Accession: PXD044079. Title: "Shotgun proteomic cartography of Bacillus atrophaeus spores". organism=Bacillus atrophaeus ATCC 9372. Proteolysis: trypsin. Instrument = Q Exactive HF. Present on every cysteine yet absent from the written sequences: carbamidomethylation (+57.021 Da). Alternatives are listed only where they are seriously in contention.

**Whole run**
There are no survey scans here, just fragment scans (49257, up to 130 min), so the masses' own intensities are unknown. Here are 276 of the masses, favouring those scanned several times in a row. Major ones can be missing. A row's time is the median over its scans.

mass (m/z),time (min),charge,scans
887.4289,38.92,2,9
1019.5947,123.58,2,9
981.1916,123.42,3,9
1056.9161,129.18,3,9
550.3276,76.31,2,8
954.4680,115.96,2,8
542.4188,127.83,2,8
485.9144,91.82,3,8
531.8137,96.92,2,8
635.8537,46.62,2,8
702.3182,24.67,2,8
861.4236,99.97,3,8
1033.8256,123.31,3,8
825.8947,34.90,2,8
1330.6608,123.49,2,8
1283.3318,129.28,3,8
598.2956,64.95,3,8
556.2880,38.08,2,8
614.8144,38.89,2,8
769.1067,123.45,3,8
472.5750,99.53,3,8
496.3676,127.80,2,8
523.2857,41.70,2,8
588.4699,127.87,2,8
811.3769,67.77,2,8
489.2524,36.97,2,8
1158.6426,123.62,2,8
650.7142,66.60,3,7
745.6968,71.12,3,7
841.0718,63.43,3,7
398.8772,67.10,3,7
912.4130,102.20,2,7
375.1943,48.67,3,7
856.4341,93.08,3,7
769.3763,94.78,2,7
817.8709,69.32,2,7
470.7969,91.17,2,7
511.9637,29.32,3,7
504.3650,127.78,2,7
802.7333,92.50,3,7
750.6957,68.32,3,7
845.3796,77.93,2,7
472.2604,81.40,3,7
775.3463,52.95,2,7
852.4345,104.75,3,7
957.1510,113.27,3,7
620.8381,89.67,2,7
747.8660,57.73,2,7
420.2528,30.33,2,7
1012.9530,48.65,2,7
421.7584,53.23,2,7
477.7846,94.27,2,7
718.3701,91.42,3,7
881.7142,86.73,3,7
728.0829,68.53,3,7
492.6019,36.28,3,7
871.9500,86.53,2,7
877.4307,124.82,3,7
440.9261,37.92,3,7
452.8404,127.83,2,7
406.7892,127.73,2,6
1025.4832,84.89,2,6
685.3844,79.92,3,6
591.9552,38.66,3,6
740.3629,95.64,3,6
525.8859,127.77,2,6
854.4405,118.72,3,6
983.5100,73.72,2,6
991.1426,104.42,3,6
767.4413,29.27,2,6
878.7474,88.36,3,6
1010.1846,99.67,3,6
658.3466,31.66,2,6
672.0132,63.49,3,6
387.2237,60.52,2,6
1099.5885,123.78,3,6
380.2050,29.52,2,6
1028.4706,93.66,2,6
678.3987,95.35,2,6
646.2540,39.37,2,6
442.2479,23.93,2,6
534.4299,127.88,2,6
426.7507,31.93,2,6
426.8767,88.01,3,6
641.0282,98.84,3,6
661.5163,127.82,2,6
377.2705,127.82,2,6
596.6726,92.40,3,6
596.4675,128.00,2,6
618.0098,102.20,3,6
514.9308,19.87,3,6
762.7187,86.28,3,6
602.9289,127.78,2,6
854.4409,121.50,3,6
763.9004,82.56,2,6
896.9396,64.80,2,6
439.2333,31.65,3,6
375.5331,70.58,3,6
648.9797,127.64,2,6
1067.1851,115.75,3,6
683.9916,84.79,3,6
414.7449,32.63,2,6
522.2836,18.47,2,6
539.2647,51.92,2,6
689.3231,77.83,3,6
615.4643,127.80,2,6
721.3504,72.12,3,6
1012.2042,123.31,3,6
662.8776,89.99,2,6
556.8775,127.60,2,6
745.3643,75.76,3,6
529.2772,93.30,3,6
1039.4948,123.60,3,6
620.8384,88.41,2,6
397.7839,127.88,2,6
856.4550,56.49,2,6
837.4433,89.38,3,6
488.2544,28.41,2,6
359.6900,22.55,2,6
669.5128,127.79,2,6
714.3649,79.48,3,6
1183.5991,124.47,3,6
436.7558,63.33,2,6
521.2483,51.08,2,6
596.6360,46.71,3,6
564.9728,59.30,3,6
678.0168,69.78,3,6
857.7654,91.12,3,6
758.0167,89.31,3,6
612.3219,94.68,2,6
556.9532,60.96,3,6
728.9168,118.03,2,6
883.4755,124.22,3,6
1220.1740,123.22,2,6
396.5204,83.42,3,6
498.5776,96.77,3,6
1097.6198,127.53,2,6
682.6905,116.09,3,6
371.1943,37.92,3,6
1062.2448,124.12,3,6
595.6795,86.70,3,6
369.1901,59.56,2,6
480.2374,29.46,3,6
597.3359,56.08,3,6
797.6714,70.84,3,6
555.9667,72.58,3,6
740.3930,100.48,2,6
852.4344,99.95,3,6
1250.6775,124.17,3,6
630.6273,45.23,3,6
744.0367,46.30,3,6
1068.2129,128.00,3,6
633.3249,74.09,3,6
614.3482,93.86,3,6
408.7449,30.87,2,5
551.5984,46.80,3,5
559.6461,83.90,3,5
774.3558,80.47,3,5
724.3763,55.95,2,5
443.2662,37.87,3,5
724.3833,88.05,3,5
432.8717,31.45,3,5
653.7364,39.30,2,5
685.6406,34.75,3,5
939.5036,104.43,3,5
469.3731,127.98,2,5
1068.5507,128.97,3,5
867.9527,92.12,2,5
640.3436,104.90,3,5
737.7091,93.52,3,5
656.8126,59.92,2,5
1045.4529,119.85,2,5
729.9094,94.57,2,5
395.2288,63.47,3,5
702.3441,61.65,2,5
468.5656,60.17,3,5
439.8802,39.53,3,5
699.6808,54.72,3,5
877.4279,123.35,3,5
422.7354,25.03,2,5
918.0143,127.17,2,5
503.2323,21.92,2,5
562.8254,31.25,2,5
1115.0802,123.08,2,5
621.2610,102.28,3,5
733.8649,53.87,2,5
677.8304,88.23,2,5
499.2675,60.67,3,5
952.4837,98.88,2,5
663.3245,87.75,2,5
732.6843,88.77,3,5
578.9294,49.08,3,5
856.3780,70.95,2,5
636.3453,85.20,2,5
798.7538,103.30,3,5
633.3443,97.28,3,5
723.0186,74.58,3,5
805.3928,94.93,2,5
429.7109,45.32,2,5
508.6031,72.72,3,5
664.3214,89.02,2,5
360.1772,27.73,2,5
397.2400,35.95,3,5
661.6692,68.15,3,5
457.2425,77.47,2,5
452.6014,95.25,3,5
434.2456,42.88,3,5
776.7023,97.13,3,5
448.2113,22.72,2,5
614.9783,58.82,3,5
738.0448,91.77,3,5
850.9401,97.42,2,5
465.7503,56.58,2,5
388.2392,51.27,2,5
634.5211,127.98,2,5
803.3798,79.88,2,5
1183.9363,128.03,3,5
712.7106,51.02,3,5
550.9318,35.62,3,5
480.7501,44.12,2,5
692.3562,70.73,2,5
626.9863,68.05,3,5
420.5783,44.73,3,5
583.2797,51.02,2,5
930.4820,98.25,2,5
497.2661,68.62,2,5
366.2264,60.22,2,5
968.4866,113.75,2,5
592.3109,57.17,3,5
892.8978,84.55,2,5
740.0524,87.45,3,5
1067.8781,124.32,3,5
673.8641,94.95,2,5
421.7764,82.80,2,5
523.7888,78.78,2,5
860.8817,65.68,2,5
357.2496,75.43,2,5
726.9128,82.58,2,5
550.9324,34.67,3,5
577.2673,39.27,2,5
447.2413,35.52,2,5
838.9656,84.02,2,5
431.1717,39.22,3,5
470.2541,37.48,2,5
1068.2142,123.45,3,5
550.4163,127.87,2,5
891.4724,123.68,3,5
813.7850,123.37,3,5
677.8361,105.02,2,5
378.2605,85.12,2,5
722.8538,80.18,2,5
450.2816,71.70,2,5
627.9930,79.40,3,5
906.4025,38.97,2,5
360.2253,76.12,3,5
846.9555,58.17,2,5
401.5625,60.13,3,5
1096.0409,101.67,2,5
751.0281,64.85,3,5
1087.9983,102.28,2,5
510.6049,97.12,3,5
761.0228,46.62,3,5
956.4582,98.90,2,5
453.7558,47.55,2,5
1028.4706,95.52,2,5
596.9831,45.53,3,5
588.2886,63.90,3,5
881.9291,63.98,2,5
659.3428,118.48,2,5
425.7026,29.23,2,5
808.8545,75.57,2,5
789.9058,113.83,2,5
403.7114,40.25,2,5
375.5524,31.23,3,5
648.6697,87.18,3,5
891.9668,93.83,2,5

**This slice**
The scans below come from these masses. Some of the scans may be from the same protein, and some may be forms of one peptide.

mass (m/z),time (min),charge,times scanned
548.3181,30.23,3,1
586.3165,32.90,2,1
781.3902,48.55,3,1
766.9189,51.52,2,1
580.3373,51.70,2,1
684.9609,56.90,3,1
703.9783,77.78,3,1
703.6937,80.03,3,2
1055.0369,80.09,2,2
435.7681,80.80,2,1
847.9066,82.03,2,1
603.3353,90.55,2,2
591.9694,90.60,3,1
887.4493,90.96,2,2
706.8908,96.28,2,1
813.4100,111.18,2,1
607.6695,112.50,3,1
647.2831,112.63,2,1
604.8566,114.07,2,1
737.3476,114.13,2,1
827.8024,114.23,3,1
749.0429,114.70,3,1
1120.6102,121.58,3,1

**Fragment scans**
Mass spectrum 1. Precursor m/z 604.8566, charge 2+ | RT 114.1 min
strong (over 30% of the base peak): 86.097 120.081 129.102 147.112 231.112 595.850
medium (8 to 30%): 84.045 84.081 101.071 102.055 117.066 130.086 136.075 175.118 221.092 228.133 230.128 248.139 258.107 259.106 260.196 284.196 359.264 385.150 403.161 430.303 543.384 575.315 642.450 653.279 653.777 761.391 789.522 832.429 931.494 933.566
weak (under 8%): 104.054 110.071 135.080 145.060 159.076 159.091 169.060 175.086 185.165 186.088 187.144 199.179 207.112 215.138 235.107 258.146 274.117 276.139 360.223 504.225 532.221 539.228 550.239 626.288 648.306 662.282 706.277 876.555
Top hit: QFGSFVLAVLK (confidence 0.99)
Protein: Permease (BATR1942_14865, A0ABM5M176)
Annotation: 84.045: imm(Q-NH3), 84.081: imm(K-NH3), 86.097: imm(L/I), 101.071: a1, 117.066: int. GS-CO, 120.081: imm(F), 129.102: y1-H2O, 130.086: y1-NH3, 145.060: int. GS, 147.112: y1, 207.112: int. SF-CO, 235.107: int. SF, 248.139: a2, 259.106: b2-NH3, 260.196: y2, 284.196: int. VLA, 359.264: y3, 403.161: b4-NH3, 430.303: y4, 543.384: y5, 595.850: precursor-H2O^2+, 642.450: y6, 648.306: b6-H2O, 761.391: b7-H2O, 789.522: y7, 832.429: b8-H2O, 876.555: y8, 931.494: b9-H2O, 933.566: y9

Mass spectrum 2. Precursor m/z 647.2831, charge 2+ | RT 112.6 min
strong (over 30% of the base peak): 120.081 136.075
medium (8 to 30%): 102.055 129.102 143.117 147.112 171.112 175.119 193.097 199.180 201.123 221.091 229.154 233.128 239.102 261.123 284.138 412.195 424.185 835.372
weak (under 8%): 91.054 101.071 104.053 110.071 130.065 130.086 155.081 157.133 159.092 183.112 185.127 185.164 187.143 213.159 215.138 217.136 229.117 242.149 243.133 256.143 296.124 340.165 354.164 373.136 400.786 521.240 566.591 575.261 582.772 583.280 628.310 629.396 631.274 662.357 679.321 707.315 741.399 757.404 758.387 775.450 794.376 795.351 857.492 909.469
Top hit: no reliable match

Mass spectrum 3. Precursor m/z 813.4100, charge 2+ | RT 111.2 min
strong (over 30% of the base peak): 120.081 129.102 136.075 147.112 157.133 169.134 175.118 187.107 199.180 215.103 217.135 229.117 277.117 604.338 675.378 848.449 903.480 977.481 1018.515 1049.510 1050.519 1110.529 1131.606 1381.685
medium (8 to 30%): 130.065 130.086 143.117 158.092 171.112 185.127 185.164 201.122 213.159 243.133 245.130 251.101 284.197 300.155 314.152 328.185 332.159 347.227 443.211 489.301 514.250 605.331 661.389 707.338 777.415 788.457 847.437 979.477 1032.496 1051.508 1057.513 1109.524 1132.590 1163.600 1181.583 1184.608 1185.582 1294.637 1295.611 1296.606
Top hit: LMSYIDDIASISAAR (confidence 0.90)
Protein: YkhA (BATR1942_04200, A0ABN3Z8I7)
Annotation: 136.075: imm(Y), 158.092: y1-NH3, 175.118: y1, 217.135: a2, 245.130: b2, 300.155: int. DIA, 314.152: b3-H2O, 332.159: b3, 604.338: y6, 675.378: y7, 788.457: y8, 903.480: y9, 1018.515: y10, 1109.524: b10, 1110.529: b10 isotope, 1131.606: y11, 1294.637: y12, 1381.685: y13

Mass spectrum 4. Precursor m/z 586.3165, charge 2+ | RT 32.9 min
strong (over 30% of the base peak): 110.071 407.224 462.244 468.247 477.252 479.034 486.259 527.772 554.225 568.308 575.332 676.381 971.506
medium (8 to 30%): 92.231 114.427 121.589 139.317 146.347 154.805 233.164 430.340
Top hit: VTTGHTIVMGR (confidence 0.99)
Protein: Dihydrofolate reductase (BATR1942_08755, A0ABN3ZBY4)
Annotation: 110.071: imm(H), 407.224: y7^2+, 462.244: y4, 477.252: y9-H2O^2+, 486.259: y9^2+, 527.772: y10-H2O^2+, 575.332: y5, 676.381: y6, 971.506: y9

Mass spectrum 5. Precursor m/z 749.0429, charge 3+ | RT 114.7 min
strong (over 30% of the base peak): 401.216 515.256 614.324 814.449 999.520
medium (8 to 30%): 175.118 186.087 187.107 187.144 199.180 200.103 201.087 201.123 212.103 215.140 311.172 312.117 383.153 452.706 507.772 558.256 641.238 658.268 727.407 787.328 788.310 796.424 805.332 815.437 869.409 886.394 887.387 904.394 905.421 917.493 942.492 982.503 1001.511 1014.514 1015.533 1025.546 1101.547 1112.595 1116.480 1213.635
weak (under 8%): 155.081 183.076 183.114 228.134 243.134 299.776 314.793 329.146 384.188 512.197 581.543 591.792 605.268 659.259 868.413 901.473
Top hit: QAEAEEFVQTLGQSLVNPER (confidence 0.99)
Protein: Pur operon repressor (BATR1942_18845, A0ABM5M3S4)
Annotation: 175.118: y1, 183.076: b2-NH3, 183.114: int. SL-H2O, 186.087: int. GQ, 187.144: int. TL-CO, 200.103: b2, 201.087: int. AE, 201.123: int. SL, 212.103: int. NP, 215.140: int. TL, 228.134: int. VQ, 311.172: int. VNP, 312.117: b3-NH3, 329.146: b3, 383.153: b4-NH3, 384.188: y3-NH3, 401.216: y3, 512.197: b5-NH3, 515.256: y4, 614.324: y5, 641.238: b6-NH3, 658.268: b6, 727.407: y6, 787.328: b7-H2O, 788.310: b7-NH3, 796.424: y7-H2O, 805.332: b7, 814.449: y7, 886.394: b8-H2O, 887.387: b8-NH3, 904.394: b8, 942.492: y8, 982.503: y9-NH3, 999.520: y9, 1014.514: y18-H2O^2+, 1112.595: y10, 1116.480: b10-NH3, 1213.635: y11

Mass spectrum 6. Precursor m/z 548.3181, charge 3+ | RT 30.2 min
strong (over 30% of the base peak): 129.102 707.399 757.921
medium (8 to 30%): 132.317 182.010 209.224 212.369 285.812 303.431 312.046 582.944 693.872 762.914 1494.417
Top hit: KTFESIGRPLPNRK (confidence 0.60)
Protein: Dihydrofolate reductase (BATR1942_08755, A0ABN3ZBY4), if the peptide is right
Annotation: 129.102: y1-H2O, 707.399: y12^2+, 757.921: y13^2+

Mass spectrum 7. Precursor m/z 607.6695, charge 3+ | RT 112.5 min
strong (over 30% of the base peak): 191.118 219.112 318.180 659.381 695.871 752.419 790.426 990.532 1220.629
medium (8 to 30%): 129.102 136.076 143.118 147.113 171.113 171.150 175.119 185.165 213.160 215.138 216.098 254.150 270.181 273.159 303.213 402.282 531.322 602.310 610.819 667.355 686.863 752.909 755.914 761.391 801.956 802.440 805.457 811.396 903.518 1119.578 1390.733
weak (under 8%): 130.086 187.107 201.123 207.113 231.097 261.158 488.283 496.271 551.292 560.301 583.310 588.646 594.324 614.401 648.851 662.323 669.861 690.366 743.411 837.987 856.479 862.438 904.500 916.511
Top hit: FAVLGLTESLMQEVRK (confidence 0.99)
Protein: 3-ketoacyl-(Acyl-carrier-protein) reductase (fabG, A0ABN3ZCV7)
Annotation: 129.102: y1-H2O, 130.086: y1-NH3, 143.118: int. AV-CO, 147.113: y1, 171.113: int. AV, 185.165: int. VL-CO, 191.118: a2, 201.123: int. SL, 213.160: int. VL, 215.138: int. LT, 219.112: b2, 231.097: int. TE, 270.181: int. VLG, 303.213: y2, 318.180: b3, 402.282: y3, 488.283: b5, 531.322: y4, 551.292: y9-H2O^2+, 560.301: y9^2+, 602.310: y10-NH3^2+, 610.819: y10^2+, 659.381: y5, 667.355: y11^2+, 686.863: y12-H2O^2+, 695.871: y12^2+, 743.411: y13-H2O^2+, 752.419: y13^2+, 790.426: y6, 801.956: y14^2+, 903.518: y7, 990.532: y8, 1119.578: y9, 1220.629: y10, 1390.733: y12

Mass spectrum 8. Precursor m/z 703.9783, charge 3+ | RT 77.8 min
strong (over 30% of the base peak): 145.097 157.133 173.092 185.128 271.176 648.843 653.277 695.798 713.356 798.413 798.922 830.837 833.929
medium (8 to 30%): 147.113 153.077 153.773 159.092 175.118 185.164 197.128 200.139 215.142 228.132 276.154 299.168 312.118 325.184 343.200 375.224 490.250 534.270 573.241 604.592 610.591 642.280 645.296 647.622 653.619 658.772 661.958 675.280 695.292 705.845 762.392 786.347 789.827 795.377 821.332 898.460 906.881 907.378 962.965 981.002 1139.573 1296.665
Top hit: unidentified

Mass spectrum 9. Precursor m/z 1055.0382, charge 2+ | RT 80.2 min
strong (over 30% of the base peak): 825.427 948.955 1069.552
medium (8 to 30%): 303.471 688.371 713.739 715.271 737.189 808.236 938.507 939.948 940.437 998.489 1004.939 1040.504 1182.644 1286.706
Top hit: IVPETEEEIMLHNTAVQR (confidence 0.90)
Protein: YkhA (BATR1942_04200, A0ABN3Z8I7)
Annotation: 688.371: y6, 715.271: int. PETEEE, 825.427: y7, 938.507: y8, 939.948: y16-H2O^2+, 940.437: y16-NH3^2+, 948.955: y16^2+, 998.489: y17^2+, 1040.504: b9, 1069.552: y9, 1182.644: y10

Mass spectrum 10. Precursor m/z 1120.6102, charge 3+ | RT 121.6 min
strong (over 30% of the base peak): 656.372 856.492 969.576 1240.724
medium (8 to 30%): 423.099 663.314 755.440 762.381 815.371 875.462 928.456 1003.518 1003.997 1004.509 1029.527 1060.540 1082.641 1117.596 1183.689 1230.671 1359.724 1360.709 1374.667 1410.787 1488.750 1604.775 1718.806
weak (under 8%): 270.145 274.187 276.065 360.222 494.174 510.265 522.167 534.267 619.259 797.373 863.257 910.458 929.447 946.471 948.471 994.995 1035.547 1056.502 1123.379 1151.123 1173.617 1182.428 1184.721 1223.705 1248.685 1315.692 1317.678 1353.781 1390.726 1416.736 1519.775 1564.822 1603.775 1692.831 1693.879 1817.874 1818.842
Top hit: SSISEDLTIIKQTFEQQGIGTLLTVPGAAGGVK isolated at M+1 (confidence 0.50); or SSISEDLTIIKQTFEQ(+0.98)QGIGTLLTVPGAAGGVK (confidence 0.20); or SSISEDLTIIKQTFEQQ(+0.98)GIGTLLTVPGAAGGVK (confidence 0.15)
The extra dalton could be deamidation or an isotope peak.
Protein: Pur operon repressor (BATR1942_18845, A0ABM5M3S4)
Annotation, assuming the first: 270.145: b3-H2O, 360.222: y4, 619.259: b6, 656.372: y8, 755.440: y9, 815.371: b8-H2O, 856.492: y10, 928.456: b9-H2O, 946.471: b9, 969.576: y11, 994.995: b18-NH3^2+, 1003.518: b18^2+, 1082.641: y12, 1183.689: y13, 1223.705: y14-NH3, 1240.724: y14, 1315.692: b12, 1416.736: b13

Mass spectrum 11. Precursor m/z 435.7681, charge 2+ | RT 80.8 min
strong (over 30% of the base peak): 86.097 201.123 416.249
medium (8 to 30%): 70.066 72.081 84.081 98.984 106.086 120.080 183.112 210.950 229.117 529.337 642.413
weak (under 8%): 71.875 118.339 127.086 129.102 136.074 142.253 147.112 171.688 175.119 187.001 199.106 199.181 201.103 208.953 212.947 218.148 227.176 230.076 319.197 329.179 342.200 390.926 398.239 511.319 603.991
Top hit: DLLLPTAK (confidence 0.99)
Protein: Bifunctional 3-deoxy-7-phosphoheptulonate synthase/chorismate mutase (BATR1942_12685, A0ABM5M0F0)
Annotation: 70.066: imm(P), 84.081: imm(K-NH3), 86.097: imm(L/I), 129.102: y1-H2O, 147.112: y1, 199.106: int. PT, 199.181: int. LL-CO, 201.123: a2, 218.148: y2, 227.176: int. LL, 229.117: b2, 319.197: y3, 342.200: b3, 398.239: y4-H2O, 416.249: y4, 511.319: y5-H2O, 529.337: y5, 642.413: y6

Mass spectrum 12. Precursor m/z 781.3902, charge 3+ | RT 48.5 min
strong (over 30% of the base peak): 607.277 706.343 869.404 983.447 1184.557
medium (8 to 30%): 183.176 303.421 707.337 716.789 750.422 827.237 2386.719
Top hit: KDNKVTEGSTVSINYVSGSSNR (confidence 0.60)
Protein: Pur operon repressor (BATR1942_18845, A0ABM5M3S4), if the peptide is right
Annotation: 607.277: y6, 706.343: y7, 869.404: y8, 983.447: y9

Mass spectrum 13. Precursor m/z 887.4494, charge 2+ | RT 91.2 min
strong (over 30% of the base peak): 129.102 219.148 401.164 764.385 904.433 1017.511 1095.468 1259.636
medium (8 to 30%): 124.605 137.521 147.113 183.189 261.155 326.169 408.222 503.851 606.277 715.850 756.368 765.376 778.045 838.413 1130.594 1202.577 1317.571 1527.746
Top hit: VFPLDTNNHNTLFGGK (confidence 0.90)
Protein: YkhA (BATR1942_04200, A0ABN3Z8I7)
Annotation: 129.102: y1-H2O, 147.113: y1, 219.148: a2, 261.155: y3, 326.169: int. PLD, 408.222: y4, 715.850: y13^2+, 764.385: y14^2+, 1202.577: y11, 1527.746: y14

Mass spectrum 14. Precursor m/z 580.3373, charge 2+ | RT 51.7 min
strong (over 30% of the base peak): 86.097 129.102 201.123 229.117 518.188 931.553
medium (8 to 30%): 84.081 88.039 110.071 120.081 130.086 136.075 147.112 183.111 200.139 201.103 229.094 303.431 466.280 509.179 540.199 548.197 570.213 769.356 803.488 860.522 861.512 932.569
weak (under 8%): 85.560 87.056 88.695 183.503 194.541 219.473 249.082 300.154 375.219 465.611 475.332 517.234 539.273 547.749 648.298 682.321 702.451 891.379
Top hit: DIAGTVQSIKK (confidence 0.99)
Protein: Spore germination receptor subunit (BATR1942_20535, A0ABM5M4J5)
Annotation: 84.081: imm(K-NH3), 86.097: imm(L/I), 88.039: a1, 129.102: y1-H2O, 130.086: y1-NH3, 147.112: y1, 201.123: a2, 229.117: b2, 300.154: b3, 466.280: y9^2+, 702.451: y6, 803.488: y7, 860.522: y8, 931.553: y9

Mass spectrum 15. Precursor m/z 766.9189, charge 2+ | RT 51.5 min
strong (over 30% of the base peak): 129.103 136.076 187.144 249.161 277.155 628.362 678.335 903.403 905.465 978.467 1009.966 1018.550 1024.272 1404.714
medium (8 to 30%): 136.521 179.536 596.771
Top hit: KTGDIINISSTAGQK (confidence 0.90)
Protein: 3-ketoacyl-(Acyl-carrier-protein) reductase (fabG, A0ABN3ZCV7)
Annotation: 129.103: y1-H2O, 628.362: b6, 678.335: y7, 905.465: y9, 1018.550: y10, 1404.714: y14

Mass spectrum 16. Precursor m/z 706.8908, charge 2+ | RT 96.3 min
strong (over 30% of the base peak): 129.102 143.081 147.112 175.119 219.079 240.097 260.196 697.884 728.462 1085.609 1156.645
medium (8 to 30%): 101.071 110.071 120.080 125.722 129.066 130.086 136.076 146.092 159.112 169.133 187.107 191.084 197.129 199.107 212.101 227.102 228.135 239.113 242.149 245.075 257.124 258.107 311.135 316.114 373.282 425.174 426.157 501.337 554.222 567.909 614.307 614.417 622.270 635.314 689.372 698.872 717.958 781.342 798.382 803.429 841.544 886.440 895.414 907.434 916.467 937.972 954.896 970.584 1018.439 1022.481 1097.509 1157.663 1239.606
Top hit: QQADELNLQILK (confidence 0.99)
Protein: Bifunctional 3-deoxy-7-phosphoheptulonate synthase/chorismate mutase (BATR1942_12685, A0ABM5M0F0)
Annotation: 101.071: a1, 129.102: y1-H2O, 130.086: y1-NH3, 147.112: y1, 239.113: b2-H2O, 240.097: b2-NH3, 242.149: int. LQ, 245.075: int. DE, 257.124: b2, 260.196: y2, 311.135: b3-NH3, 316.114: int. ADE, 373.282: y3, 425.174: b4-H2O, 426.157: b4-NH3, 501.337: y4, 554.222: b5-H2O, 614.417: y5, 697.884: precursor-H2O^2+, 728.462: y6, 781.342: b7-H2O, 841.544: y7, 895.414: b8-NH3, 970.584: y8, 1022.481: b9-H2O, 1085.609: y9, 1156.645: y10

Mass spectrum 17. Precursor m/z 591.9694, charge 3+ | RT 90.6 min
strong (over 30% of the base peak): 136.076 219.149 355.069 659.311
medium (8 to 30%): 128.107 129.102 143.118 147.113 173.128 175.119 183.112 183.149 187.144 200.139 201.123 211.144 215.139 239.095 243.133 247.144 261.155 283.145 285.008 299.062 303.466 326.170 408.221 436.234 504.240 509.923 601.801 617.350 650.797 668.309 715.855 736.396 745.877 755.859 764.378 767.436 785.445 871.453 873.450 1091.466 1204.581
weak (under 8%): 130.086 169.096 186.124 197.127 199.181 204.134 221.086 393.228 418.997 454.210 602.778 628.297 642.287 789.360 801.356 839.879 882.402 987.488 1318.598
Same neutral mass as scan 13, in a different charge state. Recurring here: that scan's y1, y3, y4, y13^2+ and y14^2+.
Top hit: VFPLDTNNHNTLFGGK (confidence 0.99)
Protein: YkhA (BATR1942_04200, A0ABN3Z8I7)
Annotation: 129.102: y1-H2O, 130.086: y1-NH3, 147.113: y1, 186.124: y2-H2O, 204.134: y2, 219.149: a2, 247.144: b2, 261.155: y3, 326.170: int. PLD, 408.221: y4, 509.923: y14^3+, 601.801: y11^2+, 650.797: y12-NH3^2+, 659.311: y12^2+, 715.855: y13^2+, 736.396: y7, 755.859: y14-NH3^2+, 764.378: y14^2+, 873.450: y8, 987.488: y9

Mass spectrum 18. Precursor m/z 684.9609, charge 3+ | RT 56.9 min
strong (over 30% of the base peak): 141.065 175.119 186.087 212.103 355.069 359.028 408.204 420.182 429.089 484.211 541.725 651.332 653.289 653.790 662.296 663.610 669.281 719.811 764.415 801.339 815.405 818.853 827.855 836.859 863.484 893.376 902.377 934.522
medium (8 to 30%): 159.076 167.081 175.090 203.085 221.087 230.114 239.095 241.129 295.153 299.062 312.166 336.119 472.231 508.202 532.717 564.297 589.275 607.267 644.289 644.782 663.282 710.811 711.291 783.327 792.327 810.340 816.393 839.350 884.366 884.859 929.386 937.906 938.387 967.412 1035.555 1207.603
Top hit: unknown
Seems to contain ions of: YGDTAVLSSATASK, charge 2, m/z 685.84; its peaks: 336.119: b3, 508.202: b5, 564.297: y6, 651.332: y7, 764.415: y8, 863.484: y9, 934.522: y10

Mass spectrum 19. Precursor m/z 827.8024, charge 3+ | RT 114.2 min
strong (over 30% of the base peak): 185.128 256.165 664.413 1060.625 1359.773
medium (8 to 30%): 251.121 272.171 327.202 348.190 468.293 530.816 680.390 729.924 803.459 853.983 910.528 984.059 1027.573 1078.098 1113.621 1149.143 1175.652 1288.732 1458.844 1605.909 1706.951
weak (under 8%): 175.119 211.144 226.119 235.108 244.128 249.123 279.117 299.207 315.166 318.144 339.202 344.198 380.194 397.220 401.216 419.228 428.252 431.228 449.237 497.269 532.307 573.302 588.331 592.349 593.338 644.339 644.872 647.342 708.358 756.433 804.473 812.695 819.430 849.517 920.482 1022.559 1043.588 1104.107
Top hit: ALAATSFLTFVALDPNGKPVPVPR (confidence 0.99)
Protein: YkhA (BATR1942_04200, A0ABN3Z8I7)
Annotation: 175.119: y1, 185.128: b2, 226.119: int. AAT-H2O, 235.108: int. SF, 244.128: int. AAT, 249.123: int. TF, 256.165: b3, 272.171: y2, 299.207: a4, 327.202: b4, 348.190: int. SFL, 397.220: int. PNGK, 419.228: int. TFVA, 428.252: b5, 449.237: int. TSFL, 468.293: y4, 497.269: b6-H2O, 530.816: y10^2+, 588.331: y11^2+, 593.338: int. PNGKPV, 644.339: b7-H2O, 644.872: y12^2+, 664.413: y6, 680.390: y13^2+, 729.924: y14^2+, 803.459: y15^2+, 853.983: y16^2+, 910.528: y17^2+, 984.059: y18^2+, 1027.573: y19^2+, 1060.625: y10, 1078.098: y20^2+, 1113.621: y21^2+, 1149.143: y22^2+, 1175.652: y11, 1288.732: y12, 1359.773: y13, 1458.844: y14, 1605.909: y15, 1706.951: y16

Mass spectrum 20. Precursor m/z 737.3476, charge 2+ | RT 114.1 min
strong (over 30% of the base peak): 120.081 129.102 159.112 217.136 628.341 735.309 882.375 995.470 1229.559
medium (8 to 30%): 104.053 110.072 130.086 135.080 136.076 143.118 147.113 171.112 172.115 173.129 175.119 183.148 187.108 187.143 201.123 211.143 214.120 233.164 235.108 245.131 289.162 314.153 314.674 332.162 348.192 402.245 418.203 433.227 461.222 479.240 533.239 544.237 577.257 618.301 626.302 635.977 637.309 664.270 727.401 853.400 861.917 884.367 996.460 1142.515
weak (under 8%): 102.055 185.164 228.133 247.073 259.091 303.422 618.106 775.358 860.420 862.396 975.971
Top hit: MISFIFAMDENR (confidence 0.99)
Protein: Dihydrofolate reductase (BATR1942_08755, A0ABN3ZBY4)
Annotation: 102.055: imm(E), 104.053: imm(M), 120.081: imm(F), 173.129: int. IS-CO, 175.119: y1, 201.123: int. IS, 217.136: a2, 235.108: int. SF, 245.131: b2, 247.073: int. MD, 289.162: y2, 314.153: b3-H2O, 332.162: b3, 348.192: int. ISF, 418.203: y3, 461.222: b4-H2O, 479.240: b4, 533.239: y4, 664.270: y5, 735.309: y6, 882.375: y7, 995.470: y8, 1142.515: y9, 1229.559: y10

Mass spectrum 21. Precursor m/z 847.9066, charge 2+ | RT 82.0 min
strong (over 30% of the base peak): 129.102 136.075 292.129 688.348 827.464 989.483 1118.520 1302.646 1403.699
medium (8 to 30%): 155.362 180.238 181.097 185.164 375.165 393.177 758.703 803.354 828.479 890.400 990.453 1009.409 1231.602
Top hit: YQTALEVSDPEDLSK (confidence 0.99)
Protein: DNA replication and repair protein RecF (recF, A0ABM5M361)
Annotation: 129.102: y1-H2O, 136.075: imm(Y), 292.129: b2, 375.165: b3-H2O, 393.177: b3, 688.348: y6, 890.400: y8, 989.483: y9, 990.453: b9-NH3, 1118.520: y10, 1231.602: y11, 1302.646: y12, 1403.699: y13

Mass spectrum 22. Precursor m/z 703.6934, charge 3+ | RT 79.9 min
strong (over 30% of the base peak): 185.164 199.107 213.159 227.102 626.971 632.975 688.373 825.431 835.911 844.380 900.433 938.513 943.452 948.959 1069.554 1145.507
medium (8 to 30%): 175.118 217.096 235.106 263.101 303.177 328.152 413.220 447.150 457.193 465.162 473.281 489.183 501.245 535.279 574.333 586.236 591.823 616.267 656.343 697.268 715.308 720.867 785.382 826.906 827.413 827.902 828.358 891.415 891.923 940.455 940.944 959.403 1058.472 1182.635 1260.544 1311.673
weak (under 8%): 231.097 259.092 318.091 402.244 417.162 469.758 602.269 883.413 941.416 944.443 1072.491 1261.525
The same neutral mass as scan 9, in a different charge state and at about the same time. Recurring here: that scan's y6, y7, y8, y9, y10 and y16^2+.
Top hit: IVPETEEEIMLHNTAVQR (confidence 0.99)
Protein: YkhA (BATR1942_04200, A0ABN3Z8I7)
Annotation: 175.118: y1, 185.164: a2, 199.107: int. PE-CO, 213.159: b2, 227.102: int. PE, 231.097: int. ET, 259.092: int. EE, 303.177: y2, 402.244: y3, 413.220: y7^2+, 457.193: int. PETE, 469.758: y8^2+, 473.281: y4, 489.183: int. ETEE, 535.279: y9^2+, 574.333: y5, 586.236: int. PETEE, 591.823: y10^2+, 632.975: y16^3+, 656.343: y11^2+, 688.373: y6, 720.867: y12^2+, 785.382: y13^2+, 825.431: y7, 826.906: y14-H2O^2+, 827.413: y14-H2O^2+ isotope, 835.911: y14^2+, 891.415: y15-H2O^2+, 891.923: y15-NH3^2+, 900.433: y15^2+, 938.513: y8, 940.455: y16-NH3^2+, 948.959: y16^2+, 1069.554: y9, 1182.635: y10, 1311.673: y11
Likely co-fragmented peptide: FDSDVEVDYYR, charge 2, m/z 704.31; its peaks: 263.101: b2, 465.162: b4, 501.245: y3, 616.267: y4, 844.380: y6, 943.452: y7, 1058.472: y8, 1145.507: y9

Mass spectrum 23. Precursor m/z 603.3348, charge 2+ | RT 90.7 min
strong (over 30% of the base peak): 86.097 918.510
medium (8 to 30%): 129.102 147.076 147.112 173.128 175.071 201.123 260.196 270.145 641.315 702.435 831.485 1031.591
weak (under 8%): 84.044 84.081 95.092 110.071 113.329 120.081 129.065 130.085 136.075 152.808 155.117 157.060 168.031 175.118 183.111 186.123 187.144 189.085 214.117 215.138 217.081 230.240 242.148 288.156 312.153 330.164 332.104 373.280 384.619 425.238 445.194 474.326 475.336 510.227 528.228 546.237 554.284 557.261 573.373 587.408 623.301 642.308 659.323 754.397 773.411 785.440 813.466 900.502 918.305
Top hit: SSISEDLTIIK (confidence 0.99)
Protein: Pur operon repressor (BATR1942_18845, A0ABM5M3S4)
Annotation: 84.044: imm(E-H2O), 84.081: imm(K-NH3), 86.097: imm(L/I), 129.102: y1-H2O, 130.085: y1-NH3, 147.076: a2, 147.112: y1, 157.060: b2-H2O, 173.128: int. SI-CO, 175.071: b2, 183.111: int. SI-H2O, 187.144: int. LT-CO, 189.085: int. SE-CO, 201.123: int. SI, 215.138: int. LT, 217.081: int. SE, 260.196: y2, 270.145: b3-H2O, 288.156: b3, 312.153: int. ISE-H2O, 330.164: int. ISE, 373.280: y3, 445.194: int. ISED, 474.326: y4, 587.408: y5, 702.435: y6, 813.466: y7-H2O, 831.485: y7, 900.502: y8-H2O, 918.510: y8, 1031.591: y9

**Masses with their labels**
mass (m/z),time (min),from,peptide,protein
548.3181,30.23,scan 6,KTFESIGRPLPNRK (uncertain),"Dihydrofolate reductase (A0ABN3ZBY4), if the peptide is right"
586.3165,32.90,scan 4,VTTGHTIVMGR,Dihydrofolate reductase (A0ABN3ZBY4)
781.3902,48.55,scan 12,KDNKVTEGSTVSINYVSGSSNR (uncertain),"Pur operon repressor (A0ABM5M3S4), if the peptide is right"
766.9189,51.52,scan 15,KTGDIINISSTAGQK,fabG
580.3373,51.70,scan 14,DIAGTVQSIKK,Spore germination receptor subunit (A0ABM5M4J5)
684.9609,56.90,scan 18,no label,-
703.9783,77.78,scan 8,no label,-
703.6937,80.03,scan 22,IVPETEEEIMLHNTAVQR,YkhA (A0ABN3Z8I7)
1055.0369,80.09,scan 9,IVPETEEEIMLHNTAVQR,YkhA (A0ABN3Z8I7)
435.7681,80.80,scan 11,DLLLPTAK,Bifunctional 3-deoxy-7-phosphoheptulonate synthase/chorismate mutase (A0ABM5M0F0)
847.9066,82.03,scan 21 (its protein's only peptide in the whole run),YQTALEVSDPEDLSK,recF (rests on one peptide)
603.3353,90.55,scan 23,SSISEDLTIIK,Pur operon repressor (A0ABM5M3S4)
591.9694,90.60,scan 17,VFPLDTNNHNTLFGGK,YkhA (A0ABN3Z8I7)
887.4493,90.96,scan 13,VFPLDTNNHNTLFGGK,YkhA (A0ABN3Z8I7)
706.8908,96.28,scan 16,QQADELNLQILK,Bifunctional 3-deoxy-7-phosphoheptulonate synthase/chorismate mutase (A0ABM5M0F0)
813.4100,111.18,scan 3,LMSYIDDIASISAAR,YkhA (A0ABN3Z8I7)
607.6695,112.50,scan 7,FAVLGLTESLMQEVRK,fabG
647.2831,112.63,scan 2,no label,-
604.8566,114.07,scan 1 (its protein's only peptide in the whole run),QFGSFVLAVLK,Permease (A0ABM5M176) (rests on one peptide)
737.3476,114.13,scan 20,MISFIFAMDENR,Dihydrofolate reductase (A0ABN3ZBY4)
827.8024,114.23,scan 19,ALAATSFLTFVALDPNGKPVPVPR,YkhA (A0ABN3Z8I7)
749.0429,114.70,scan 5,QAEAEEFVQTLGQSLVNPER,Pur operon repressor (A0ABM5M3S4)
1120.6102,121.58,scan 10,SSISEDLTIIKQTFEQQGIGTLLTVPGAAGGVK isolated at M+1 (uncertain),Pur operon repressor (A0ABM5M3S4)

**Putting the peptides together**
- Scans 3, 9, 13, 17, 19 and 22: 4 peptides of YkhA (BATR1942_04200, A0ABN3Z8I7). These scans cover residues 20-50 and 107-148 of its 172 residues.
- Scans 4 and 20: 2 peptides of Dihydrofolate reductase (BATR1942_08755, A0ABN3ZBY4). These scans cover residues 1-12 and 34-44 of its 168 residues. Scan 6 may belong here too.
- Scans 5, 10 and 23: 3 peptides of Pur operon repressor (BATR1942_18845, A0ABM5M3S4). These scans cover residues 38-70 and 77-96 of its 285 residues. Scan 12 may belong here too.
- Scans 7 and 15: 2 peptides of 3-ketoacyl-(Acyl-carrier-protein) reductase (fabG, A0ABN3ZCV7). These scans cover residues 147-161 and 174-189 of its 252 residues.
- Scans 11 and 16: 2 peptides of Bifunctional 3-deoxy-7-phosphoheptulonate synthase/chorismate mutase (BATR1942_12685, A0ABM5M0F0). These scans cover residues 11-22 and 302-309 of its 358 residues.